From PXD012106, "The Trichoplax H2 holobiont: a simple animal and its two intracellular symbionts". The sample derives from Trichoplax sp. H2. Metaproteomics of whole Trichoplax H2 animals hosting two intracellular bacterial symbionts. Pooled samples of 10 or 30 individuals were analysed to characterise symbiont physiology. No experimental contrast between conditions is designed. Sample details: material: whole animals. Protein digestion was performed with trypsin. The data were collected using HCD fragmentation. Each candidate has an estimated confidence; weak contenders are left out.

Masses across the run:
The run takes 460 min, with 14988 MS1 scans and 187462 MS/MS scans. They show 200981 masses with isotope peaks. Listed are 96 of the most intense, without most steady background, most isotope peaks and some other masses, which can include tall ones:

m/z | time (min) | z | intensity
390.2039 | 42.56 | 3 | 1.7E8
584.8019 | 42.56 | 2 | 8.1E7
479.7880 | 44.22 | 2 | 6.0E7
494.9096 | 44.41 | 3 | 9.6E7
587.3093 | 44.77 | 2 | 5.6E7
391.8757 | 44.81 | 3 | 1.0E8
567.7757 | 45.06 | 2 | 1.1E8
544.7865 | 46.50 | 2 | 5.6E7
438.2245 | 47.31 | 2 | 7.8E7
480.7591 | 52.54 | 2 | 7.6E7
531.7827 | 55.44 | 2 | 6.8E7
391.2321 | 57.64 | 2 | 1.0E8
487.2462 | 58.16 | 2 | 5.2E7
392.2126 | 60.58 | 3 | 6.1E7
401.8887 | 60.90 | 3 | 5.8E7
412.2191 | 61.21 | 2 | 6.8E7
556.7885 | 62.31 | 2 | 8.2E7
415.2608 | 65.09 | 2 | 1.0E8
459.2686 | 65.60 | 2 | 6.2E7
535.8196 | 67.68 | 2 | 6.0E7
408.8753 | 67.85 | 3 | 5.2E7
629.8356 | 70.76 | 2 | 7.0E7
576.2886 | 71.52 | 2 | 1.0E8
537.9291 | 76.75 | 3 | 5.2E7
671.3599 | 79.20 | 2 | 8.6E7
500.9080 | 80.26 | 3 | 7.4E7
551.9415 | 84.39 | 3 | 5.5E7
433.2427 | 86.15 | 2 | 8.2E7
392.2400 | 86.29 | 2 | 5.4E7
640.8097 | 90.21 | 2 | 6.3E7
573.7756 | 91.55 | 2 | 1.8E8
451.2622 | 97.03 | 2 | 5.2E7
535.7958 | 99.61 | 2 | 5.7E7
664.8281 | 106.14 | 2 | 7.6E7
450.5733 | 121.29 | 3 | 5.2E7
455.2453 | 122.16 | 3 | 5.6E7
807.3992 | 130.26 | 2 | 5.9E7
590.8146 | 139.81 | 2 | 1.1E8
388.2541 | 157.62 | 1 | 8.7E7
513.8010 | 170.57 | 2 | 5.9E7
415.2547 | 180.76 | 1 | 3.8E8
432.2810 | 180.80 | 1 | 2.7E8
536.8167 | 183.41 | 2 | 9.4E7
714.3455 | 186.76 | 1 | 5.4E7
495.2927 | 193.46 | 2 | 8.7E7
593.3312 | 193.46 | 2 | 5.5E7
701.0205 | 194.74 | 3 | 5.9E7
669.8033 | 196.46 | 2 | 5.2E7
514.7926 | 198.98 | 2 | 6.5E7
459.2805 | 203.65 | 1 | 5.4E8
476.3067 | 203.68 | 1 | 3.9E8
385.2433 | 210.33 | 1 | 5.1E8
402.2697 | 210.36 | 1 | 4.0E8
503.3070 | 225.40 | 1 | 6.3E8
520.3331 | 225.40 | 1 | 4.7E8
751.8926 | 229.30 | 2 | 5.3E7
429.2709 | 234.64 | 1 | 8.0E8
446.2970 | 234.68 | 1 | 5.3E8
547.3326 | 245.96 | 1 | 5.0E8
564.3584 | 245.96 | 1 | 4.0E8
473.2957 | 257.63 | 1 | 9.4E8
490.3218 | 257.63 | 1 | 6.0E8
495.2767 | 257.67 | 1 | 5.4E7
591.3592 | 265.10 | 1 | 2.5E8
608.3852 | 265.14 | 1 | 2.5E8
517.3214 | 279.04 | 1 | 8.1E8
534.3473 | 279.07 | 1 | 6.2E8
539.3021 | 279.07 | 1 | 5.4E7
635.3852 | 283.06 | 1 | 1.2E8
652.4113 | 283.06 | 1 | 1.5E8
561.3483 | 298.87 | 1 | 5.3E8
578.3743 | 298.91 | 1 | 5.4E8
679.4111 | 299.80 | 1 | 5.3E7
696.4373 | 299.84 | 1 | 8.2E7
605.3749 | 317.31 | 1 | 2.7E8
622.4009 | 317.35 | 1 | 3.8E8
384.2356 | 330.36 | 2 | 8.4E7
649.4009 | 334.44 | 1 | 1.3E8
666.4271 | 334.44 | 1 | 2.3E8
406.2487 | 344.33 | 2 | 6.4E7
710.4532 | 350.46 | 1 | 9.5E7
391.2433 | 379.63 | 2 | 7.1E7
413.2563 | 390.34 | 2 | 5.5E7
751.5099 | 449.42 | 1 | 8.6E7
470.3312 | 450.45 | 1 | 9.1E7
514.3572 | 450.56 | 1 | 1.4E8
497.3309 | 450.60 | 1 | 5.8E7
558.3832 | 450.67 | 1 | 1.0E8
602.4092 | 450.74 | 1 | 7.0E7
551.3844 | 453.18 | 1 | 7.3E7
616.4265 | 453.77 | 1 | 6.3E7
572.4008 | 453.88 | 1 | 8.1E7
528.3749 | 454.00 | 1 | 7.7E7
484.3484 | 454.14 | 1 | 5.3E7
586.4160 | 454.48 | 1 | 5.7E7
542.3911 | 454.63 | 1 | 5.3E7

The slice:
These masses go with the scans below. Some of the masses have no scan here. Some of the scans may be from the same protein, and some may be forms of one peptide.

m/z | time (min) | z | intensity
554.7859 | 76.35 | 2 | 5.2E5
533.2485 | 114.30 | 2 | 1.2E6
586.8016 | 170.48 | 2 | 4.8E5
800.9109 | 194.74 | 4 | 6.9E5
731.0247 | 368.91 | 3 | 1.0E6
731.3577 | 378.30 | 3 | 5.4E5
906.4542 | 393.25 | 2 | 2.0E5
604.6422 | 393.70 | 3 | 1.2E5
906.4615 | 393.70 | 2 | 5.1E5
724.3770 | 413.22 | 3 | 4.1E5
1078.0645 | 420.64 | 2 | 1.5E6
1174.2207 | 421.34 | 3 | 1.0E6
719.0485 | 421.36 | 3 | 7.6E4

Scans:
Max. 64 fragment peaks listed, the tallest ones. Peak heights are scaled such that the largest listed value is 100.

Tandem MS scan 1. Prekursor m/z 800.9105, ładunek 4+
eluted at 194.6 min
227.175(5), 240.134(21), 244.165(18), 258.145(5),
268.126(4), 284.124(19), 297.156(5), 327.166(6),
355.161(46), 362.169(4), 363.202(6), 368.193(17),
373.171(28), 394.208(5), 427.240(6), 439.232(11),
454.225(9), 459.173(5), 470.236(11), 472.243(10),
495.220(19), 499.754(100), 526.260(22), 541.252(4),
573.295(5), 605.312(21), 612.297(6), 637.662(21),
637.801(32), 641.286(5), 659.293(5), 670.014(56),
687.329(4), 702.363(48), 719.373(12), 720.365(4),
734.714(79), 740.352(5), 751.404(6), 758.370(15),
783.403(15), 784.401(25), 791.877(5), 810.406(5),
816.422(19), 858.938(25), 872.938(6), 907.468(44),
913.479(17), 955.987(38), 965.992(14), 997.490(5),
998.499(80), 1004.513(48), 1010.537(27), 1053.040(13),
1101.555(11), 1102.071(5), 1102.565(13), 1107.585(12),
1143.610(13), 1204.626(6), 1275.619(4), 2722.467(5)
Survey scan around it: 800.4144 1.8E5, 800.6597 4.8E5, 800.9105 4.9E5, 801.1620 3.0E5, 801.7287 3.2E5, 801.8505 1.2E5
Ranking: not identified

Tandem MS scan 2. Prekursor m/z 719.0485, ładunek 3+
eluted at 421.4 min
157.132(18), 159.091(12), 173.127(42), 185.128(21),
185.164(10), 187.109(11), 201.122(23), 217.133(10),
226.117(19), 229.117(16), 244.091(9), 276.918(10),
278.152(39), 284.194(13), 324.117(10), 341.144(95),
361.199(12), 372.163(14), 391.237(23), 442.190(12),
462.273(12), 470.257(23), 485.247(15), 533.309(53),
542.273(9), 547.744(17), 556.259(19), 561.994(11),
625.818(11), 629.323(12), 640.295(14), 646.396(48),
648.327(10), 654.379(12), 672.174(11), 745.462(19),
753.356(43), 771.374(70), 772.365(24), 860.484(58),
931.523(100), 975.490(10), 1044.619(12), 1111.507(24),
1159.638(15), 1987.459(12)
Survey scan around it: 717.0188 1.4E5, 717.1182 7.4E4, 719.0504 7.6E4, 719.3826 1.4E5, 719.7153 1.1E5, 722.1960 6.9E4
Ranking:
1) FSHLGQTPQDIADVIAALMK [75%]
2) other [25%]
Peak assignments: 278.152 = y2, 391.237 = y3, 462.273 = y4, 533.309 = y5, 646.396 = y6, 745.462 = y7, 860.484 = y8, 931.523 = y9, 1044.619 = y10, 1159.638 = y11, 372.163 = b3, 485.247 = b4, 542.273 = b5, 771.374 = b7, 1111.507 = b10, 556.259 = b10²⁺, 648.327 = b12²⁺, 753.356 = b7-H2O, 547.744 = b10-NH3²⁺, 157.132 = IA-CO internal, 185.128 = IA internal, 201.122 = DI-CO internal, 226.117 = PQ internal, 229.117 = DI internal, 244.091 = QD internal, 284.194 = VIA internal, 341.144 = PQD internal, 442.190 = TPQD internal, 640.295 = PQDIAD internal

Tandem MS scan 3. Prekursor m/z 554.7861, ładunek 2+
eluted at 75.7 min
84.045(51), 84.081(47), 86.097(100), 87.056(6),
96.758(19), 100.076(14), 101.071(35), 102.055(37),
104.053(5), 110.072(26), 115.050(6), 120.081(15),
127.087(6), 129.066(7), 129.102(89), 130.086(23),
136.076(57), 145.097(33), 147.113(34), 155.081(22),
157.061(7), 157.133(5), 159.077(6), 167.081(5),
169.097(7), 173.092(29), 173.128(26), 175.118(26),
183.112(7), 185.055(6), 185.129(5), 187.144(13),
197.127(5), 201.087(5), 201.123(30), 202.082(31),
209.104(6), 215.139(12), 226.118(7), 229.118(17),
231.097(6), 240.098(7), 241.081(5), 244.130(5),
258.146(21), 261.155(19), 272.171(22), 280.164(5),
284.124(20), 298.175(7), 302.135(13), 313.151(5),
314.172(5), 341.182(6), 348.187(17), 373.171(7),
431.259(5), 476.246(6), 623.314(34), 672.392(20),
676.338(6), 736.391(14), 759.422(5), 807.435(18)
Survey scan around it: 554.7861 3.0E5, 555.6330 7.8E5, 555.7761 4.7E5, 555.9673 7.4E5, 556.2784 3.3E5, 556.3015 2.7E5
Ranking:
1) ATEAIFQSNK [99%]
From: Glutathione transferase (TRIADDRAFT_58007, B3S2F5, Trichoplax adhaerens)
Peak assignments: 147.113 = y1, 261.155 = y2, 348.187 = y3, 476.246 = y4, 623.314 = y5, 736.391 = y6, 807.435 = y7, 173.092 = b2, 302.135 = b3, 373.171 = b4, 129.102 = y1-H2O, 130.086 = y1-NH3, 244.130 = y2-NH3, 155.081 = b2-H2O, 284.124 = b3-H2O, 145.097 = a2, 314.172 = EAI internal, 84.045 = imm E-H2O, 84.081 = imm K-NH3, 86.097 = imm L/I, 87.056 = imm N, 101.071 = imm Q, 102.055 = imm E, 120.081 = imm F

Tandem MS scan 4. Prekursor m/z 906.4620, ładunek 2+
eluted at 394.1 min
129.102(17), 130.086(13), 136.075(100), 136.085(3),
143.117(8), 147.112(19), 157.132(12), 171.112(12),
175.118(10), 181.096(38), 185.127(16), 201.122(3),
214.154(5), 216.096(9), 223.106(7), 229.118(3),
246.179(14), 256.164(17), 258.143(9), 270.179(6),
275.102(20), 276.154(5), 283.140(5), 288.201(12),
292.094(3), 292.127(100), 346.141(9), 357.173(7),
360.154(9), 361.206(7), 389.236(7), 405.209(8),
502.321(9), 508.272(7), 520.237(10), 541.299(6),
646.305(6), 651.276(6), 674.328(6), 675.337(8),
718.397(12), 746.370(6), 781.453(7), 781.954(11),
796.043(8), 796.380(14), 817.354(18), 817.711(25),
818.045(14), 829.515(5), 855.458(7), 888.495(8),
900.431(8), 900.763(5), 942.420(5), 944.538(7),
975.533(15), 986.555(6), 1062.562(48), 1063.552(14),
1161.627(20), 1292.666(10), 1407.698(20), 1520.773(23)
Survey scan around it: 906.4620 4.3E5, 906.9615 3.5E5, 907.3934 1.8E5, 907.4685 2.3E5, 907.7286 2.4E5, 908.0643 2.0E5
Ranking:
1) YQIDMVSSAVTDLIEK [99%]
From: Glutathione transferase (TRIADDRAFT_58007, B3S2F5, Trichoplax adhaerens)
Peak assignments: 147.112 = y1, 276.154 = y2, 389.236 = y3, 502.321 = y4, 718.397 = y6, 888.495 = y8, 975.533 = y9, 1062.562 = y10, 1161.627 = y11, 1292.666 = y12, 1407.698 = y13, 1520.773 = y14, 292.127 = b2, 405.209 = b3, 520.237 = b4, 651.276 = b5, 129.102 = y1-H2O, 130.086 = y1-NH3, 258.143 = y2-H2O, 275.102 = b2-NH3, 143.117 = AV-CO internal, 171.112 = AV internal, 201.122 = VT internal, 229.118 = ID internal, 346.141 = DMV internal, 357.173 = QID internal, 360.154 = IDM internal, 136.075 = imm Y

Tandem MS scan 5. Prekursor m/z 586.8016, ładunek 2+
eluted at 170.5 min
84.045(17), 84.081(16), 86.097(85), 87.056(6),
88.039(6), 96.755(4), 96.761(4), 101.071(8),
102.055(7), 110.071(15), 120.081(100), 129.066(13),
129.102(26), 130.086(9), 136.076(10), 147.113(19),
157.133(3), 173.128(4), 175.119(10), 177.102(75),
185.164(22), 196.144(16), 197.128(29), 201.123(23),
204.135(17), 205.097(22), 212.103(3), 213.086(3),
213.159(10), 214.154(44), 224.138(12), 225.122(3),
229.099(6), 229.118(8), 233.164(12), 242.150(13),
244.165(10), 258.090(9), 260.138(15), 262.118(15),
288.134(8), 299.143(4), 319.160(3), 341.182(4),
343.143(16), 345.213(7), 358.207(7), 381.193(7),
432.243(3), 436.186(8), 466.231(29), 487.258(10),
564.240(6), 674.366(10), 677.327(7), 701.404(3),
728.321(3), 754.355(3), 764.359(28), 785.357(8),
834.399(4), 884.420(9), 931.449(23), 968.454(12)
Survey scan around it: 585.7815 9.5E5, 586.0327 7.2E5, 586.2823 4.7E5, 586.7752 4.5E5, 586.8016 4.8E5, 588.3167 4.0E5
Ranking:
1) QLPC[Carbamidomethyl]LEIDGK [99%]
From: Glutathione transferase (TRIADDRAFT_58007, B3S2F5, Trichoplax adhaerens)
Peak assignments: 147.113 = y1, 204.135 = y2, 319.160 = y3, 432.243 = y4, 674.366 = y6, 834.399 = y7, 931.449 = y8, 466.231 = y8²⁺, 242.150 = b2, 129.102 = y1-H2O, 130.086 = y1-NH3, 224.138 = b2-H2O, 225.122 = b2-NH3, 101.071 = a1, 214.154 = a2, 728.321 = PC[Carbamidomethyl]LEID internal, 84.045 = imm E-H2O, 84.081 = imm K-NH3, 86.097 = imm L/I, 88.039 = imm D, 102.055 = imm E
Looks chimeric with: GFGFSLQC[Carbamidomethyl]EK/2 at m/z 586.78, with 205.097 = b2, 262.118 = b3, 436.186 = y3, 564.240 = y4, 677.327 = y5, 764.359 = y6

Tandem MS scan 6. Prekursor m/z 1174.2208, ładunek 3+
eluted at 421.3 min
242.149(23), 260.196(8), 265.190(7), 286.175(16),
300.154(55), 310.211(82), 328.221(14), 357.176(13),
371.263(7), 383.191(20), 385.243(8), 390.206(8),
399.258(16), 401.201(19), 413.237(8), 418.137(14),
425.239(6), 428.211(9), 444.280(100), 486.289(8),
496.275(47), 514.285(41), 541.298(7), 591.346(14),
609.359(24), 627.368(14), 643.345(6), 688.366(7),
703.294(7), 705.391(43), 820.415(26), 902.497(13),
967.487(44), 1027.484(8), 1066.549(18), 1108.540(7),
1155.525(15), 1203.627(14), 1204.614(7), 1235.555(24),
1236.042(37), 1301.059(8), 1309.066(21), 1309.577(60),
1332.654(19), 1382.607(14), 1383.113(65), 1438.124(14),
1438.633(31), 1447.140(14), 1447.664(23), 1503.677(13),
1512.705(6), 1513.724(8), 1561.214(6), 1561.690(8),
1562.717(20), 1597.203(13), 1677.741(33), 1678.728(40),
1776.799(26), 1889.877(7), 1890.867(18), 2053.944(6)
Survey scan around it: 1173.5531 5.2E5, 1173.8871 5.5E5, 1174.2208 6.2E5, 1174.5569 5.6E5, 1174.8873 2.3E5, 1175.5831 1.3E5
Ranking:
1) LTLADLQFFC[Carbamidomethyl]GAEYLVDDDEHVFDNFPSLK at M+2 [95%]
From: Glutathione transferase (TRIADDRAFT_58007, B3S2F5, Trichoplax adhaerens)
Peak assignments: 260.196 = y2, 444.280 = y4, 591.346 = y5, 705.391 = y6, 820.415 = y7, 967.487 = y8, 1066.549 = y9, 1332.654 = y11, 1562.717 = y13, 1677.741 = y14, 1776.799 = y15, 1889.877 = y16, 1155.525 = y20²⁺, 1309.066 = y22²⁺, 1382.607 = y23²⁺, 328.221 = b3, 399.258 = b4, 514.285 = b5, 627.368 = b6, 902.497 = b8, 688.366 = y6-NH3, 1438.124 = y24-NH3²⁺, 310.211 = b3-H2O, 496.275 = b5-H2O, 609.359 = b6-H2O, 2053.944 = b18-H2O, 371.263 = a4, 486.289 = a5, 242.149 = LQ internal, 286.175 = TLA internal, 300.154 = LAD internal, 357.176 = DLQ internal, 401.201 = TLAD internal, 413.237 = LADL internal, 418.137 = C[Carbamidomethyl]GAE internal, 428.211 = ADLQ internal, 1309.577 = y22²⁺ isotope, 1383.113 = y23²⁺ isotope, 1438.633 = y24-NH3²⁺ isotope, 1890.867 = y16 isotope

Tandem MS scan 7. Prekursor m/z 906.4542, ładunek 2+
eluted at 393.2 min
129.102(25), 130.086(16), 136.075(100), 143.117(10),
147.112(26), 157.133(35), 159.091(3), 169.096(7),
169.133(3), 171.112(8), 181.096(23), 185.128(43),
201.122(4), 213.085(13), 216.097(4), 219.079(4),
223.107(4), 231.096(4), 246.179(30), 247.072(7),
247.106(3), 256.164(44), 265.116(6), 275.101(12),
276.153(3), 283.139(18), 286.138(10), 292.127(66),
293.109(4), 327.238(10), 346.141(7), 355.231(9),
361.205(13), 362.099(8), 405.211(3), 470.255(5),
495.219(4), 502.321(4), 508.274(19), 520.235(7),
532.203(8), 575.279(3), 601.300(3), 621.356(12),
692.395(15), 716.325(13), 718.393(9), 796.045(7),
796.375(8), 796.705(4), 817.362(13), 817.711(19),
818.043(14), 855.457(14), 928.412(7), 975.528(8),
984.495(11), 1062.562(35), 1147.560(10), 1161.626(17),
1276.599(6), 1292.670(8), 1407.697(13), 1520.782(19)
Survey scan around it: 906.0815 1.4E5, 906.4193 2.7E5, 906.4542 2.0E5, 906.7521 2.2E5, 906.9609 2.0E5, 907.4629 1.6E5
The same precursor as scan 4. Shared peaks include that scan's y4, y6, y9, y10, y11, y12, y13 and y14.
Ranking:
1) YQIDMVSSAVTDLIEK [99%]
From: Glutathione transferase (TRIADDRAFT_58007, B3S2F5, Trichoplax adhaerens)
Peak assignments: 147.112 = y1, 276.153 = y2, 502.321 = y4, 718.393 = y6, 975.528 = y9, 1062.562 = y10, 1161.626 = y11, 1292.670 = y12, 1407.697 = y13, 1520.782 = y14, 292.127 = b2, 405.211 = b3, 520.235 = b4, 129.102 = y1-H2O, 130.086 = y1-NH3, 275.101 = b2-NH3, 346.141 = DMV internal, 136.075 = imm Y

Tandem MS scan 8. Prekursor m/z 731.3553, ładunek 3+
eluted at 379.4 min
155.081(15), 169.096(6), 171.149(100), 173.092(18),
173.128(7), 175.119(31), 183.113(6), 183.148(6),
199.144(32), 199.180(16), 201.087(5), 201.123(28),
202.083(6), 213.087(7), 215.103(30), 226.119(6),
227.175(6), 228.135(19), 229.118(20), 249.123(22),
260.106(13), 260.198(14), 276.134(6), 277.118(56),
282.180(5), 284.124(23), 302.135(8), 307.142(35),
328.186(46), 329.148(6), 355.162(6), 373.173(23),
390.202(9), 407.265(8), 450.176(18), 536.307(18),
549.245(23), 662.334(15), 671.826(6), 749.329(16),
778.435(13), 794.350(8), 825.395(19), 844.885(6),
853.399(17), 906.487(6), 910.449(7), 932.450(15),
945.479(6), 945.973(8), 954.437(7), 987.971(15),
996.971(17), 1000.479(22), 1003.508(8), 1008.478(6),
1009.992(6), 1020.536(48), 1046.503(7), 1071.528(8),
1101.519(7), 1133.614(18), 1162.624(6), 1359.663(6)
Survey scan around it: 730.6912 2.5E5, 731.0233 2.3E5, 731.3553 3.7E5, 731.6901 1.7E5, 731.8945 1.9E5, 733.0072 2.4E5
Ranking:
1) ATEAIFQSNKFEYLVC[Carbamidomethyl]DR at M+1 [99%]
From: Glutathione transferase (TRIADDRAFT_58007, B3S2F5, Trichoplax adhaerens)
Peak assignments: 175.119 = y1, 450.176 = y3, 549.245 = y4, 662.334 = y5, 825.395 = y6, 954.437 = y7, 1101.519 = y8, 853.399 = y13²⁺, 1009.992 = y16²⁺, 173.092 = b2, 302.135 = b3, 373.173 = b4, 844.885 = y13-NH3²⁺, 155.081 = b2-H2O, 284.124 = b3-H2O, 355.162 = b4-H2O

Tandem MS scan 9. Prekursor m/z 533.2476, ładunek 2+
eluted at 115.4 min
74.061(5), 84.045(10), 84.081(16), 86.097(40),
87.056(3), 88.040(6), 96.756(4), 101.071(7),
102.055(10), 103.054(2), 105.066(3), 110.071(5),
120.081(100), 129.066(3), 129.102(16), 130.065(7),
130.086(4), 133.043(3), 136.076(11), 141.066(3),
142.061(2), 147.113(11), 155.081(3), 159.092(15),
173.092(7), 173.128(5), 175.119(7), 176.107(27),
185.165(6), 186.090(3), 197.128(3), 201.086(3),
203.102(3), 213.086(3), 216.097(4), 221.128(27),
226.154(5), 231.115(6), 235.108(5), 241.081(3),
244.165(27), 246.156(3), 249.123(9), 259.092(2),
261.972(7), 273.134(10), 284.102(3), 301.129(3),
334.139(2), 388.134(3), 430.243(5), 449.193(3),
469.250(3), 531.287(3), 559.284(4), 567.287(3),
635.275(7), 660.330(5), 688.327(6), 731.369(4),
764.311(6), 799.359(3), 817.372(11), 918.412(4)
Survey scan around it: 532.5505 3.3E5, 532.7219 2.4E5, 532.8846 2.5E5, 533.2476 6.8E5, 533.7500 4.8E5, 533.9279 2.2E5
Ranking:
1) FTEEEWPK [99%]
From: Glutathione transferase (TRIADDRAFT_58007, B3S2F5, Trichoplax adhaerens)
Peak assignments: 147.113 = y1, 244.165 = y2, 430.243 = y3, 559.284 = y4, 688.327 = y5, 817.372 = y6, 918.412 = y7, 249.123 = b2, 129.102 = y1-H2O, 130.086 = y1-NH3, 226.154 = y2-H2O, 799.359 = y6-H2O, 231.115 = b2-H2O, 221.128 = a2, 241.081 = EE-H2O internal, 259.092 = EE internal, 388.134 = EEE internal, 74.061 = imm T, 84.045 = imm E-H2O, 84.081 = imm K-NH3, 102.055 = imm E, 120.081 = imm F, 159.092 = imm W

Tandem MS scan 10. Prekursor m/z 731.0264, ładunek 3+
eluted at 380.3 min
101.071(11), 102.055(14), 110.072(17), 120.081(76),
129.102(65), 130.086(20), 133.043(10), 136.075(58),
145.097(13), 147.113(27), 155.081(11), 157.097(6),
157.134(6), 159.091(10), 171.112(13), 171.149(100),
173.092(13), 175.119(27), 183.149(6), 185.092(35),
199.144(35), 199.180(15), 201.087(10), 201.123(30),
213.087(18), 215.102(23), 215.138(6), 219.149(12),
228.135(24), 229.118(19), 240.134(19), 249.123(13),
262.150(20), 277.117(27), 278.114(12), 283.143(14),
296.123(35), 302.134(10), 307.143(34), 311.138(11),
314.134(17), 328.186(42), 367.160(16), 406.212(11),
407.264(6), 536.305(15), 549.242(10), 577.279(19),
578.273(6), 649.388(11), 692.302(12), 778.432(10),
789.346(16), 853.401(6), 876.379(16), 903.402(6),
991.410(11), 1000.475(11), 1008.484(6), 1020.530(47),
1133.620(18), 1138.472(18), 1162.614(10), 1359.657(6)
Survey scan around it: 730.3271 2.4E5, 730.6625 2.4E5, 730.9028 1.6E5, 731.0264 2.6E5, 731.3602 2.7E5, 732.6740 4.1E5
Ranking:
1) VVEGSEMVHTLTIC[Carbamidomethyl]DIVC[Carbamidomethyl]K at M+1 [90%]
From: Uncharacterized protein (TRIADDRAFT_59086, B3S4H4, Trichoplax adhaerens)
Peak assignments: 147.113 = y1, 307.143 = y2, 406.212 = y3, 1008.484 = y8, 199.144 = b2, 328.186 = b3, 129.102 = y1-H2O, 130.086 = y1-NH3, 171.149 = a2, 102.055 = imm E, 110.072 = imm H, 133.043 = imm C(cam)
Looks chimeric with: VDLLNQEIEFLK/2 at m/z 730.90, with 215.102 = b2, 407.264 = y3, 536.305 = y4, 649.388 = y5, 778.432 = y6, 1020.530 = y8, 1133.620 = y9

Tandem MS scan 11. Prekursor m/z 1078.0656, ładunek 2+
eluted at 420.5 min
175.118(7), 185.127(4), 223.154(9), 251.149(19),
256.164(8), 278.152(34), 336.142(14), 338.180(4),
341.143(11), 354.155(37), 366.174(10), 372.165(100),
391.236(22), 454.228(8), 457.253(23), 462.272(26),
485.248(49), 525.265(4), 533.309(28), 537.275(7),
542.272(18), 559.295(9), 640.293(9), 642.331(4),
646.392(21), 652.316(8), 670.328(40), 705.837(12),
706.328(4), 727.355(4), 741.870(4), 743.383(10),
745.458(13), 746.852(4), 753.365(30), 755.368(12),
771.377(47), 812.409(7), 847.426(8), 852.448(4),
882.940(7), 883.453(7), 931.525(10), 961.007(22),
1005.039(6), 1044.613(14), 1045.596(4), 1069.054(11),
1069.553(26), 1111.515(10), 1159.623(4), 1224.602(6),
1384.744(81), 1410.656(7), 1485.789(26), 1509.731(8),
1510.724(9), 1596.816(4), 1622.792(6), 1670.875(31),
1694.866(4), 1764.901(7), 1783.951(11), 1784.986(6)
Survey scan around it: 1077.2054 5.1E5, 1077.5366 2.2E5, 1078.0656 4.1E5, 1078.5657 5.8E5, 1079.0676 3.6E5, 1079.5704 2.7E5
Ranking:
1) FSHLGQTPQDIADVIAALMK [75%]
2) other [25%]
Peak assignments: 278.152 = y2, 391.236 = y3, 462.272 = y4, 533.309 = y5, 646.392 = y6, 745.458 = y7, 931.525 = y9, 1044.613 = y10, 1159.623 = y11, 1384.744 = y13, 1485.789 = y14, 1670.875 = y16, 1783.951 = y17, 961.007 = y18²⁺, 372.165 = b3, 485.248 = b4, 542.272 = b5, 670.328 = b6, 771.377 = b7, 1111.515 = b10, 1224.602 = b11, 1410.656 = b13, 705.837 = b13²⁺, 1509.731 = b14, 755.368 = b14²⁺, 1622.792 = b15, 847.426 = b16²⁺, 1764.901 = b17, 882.940 = b17²⁺, 1596.816 = y15-NH3, 354.155 = b3-H2O, 652.316 = b6-H2O, 753.365 = b7-H2O, 746.852 = b14-NH3²⁺, 457.253 = a4, 642.331 = a6, 743.383 = a7, 1069.054 = precursor-H2O²⁺, 1069.553 = precursor-NH3²⁺, 185.127 = IA internal, 223.154 = HL-CO internal, 251.149 = HL internal, 256.164 = IAA internal, 338.180 = SHL internal, 341.143 = PQD internal, 454.228 = PQDI internal, 525.265 = PQDIA internal, 640.293 = PQDIAD internal, 1510.724 = b14 isotope

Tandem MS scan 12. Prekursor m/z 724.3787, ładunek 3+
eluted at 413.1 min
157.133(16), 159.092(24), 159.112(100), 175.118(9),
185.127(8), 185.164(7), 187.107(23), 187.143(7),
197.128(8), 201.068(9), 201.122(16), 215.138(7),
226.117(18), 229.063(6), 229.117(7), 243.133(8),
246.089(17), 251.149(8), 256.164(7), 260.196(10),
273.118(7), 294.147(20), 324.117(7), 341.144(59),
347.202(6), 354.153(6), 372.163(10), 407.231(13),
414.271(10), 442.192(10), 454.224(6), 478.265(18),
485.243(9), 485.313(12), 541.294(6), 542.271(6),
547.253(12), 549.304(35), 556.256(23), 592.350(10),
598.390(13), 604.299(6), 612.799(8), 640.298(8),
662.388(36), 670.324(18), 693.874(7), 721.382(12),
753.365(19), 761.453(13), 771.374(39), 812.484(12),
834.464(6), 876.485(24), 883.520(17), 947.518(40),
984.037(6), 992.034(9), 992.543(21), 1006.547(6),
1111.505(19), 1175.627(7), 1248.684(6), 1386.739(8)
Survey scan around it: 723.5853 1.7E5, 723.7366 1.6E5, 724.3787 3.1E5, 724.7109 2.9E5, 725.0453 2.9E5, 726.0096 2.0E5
Ranking:
1) FSHLGQTPQDIADVIAALM[Oxidation]K [75%]
2) other [25%]
Peak assignments: 294.147 = y2, 407.231 = y3, 478.265 = y4, 549.304 = y5, 662.388 = y6, 761.453 = y7, 876.485 = y8, 947.518 = y9, 1175.627 = y11, 372.163 = b3, 485.243 = b4, 243.133 = b4²⁺, 542.271 = b5, 670.324 = b6, 771.374 = b7, 1111.505 = b10, 556.256 = b10²⁺, 612.799 = b11²⁺, 414.271 = y4-CH4SO, 598.390 = y6-CH4SO, 812.484 = y8-CH4SO, 883.520 = y9-CH4SO, 354.153 = b3-H2O, 753.365 = b7-H2O, 547.253 = b10-H2O²⁺, 604.299 = b11-NH3²⁺, 157.133 = IA-CO internal, 185.127 = IA internal, 201.122 = DI-CO internal, 226.117 = PQ internal, 229.117 = DI internal, 251.149 = HL internal, 256.164 = IAA internal, 341.144 = PQD internal, 442.192 = TPQD internal, 454.224 = PQDI internal

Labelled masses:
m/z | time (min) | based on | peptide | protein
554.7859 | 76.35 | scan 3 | ATEAIFQSNK | Glutathione transferase (B3S2F5)
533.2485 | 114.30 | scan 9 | FTEEEWPK | Glutathione transferase (B3S2F5)
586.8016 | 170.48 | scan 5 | QLPC[Carbamidomethyl]LEIDGK | Glutathione transferase (B3S2F5)
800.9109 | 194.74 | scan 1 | unlabelled | -
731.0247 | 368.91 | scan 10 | VVEGSEMVHTLTIC[Carbamidomethyl]DIVC[Carbamidomethyl]K at M+1 | Uncharacterized protein (B3S4H4)
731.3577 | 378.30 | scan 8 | ATEAIFQSNKFEYLVC[Carbamidomethyl]DR at M+1 | Glutathione transferase (B3S2F5)
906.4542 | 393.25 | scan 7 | YQIDMVSSAVTDLIEK | Glutathione transferase (B3S2F5)
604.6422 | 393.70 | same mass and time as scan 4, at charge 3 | YQIDMVSSAVTDLIEK | Glutathione transferase (B3S2F5)
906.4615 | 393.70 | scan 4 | YQIDMVSSAVTDLIEK | Glutathione transferase (B3S2F5)
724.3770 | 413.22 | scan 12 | FSHLGQTPQDIADVIAALM[Oxidation]K (uncertain) | -
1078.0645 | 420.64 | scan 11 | FSHLGQTPQDIADVIAALMK (uncertain) | -
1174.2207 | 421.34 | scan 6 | LTLADLQFFC[Carbamidomethyl]GAEYLVDDDEHVFDNFPSLK at M+2 | Glutathione transferase (B3S2F5)
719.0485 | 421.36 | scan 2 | FSHLGQTPQDIADVIAALMK (uncertain) | -

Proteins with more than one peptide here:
- Scans 3, 4, 5, 6, 7, 8 and 9: 6 peptides of Glutathione transferase (TRIADDRAFT_58007, B3S2F5, Trichoplax adhaerens). These scans cover residues 34-41, 52-61, 88-103 and 133-180 of its 204 residues.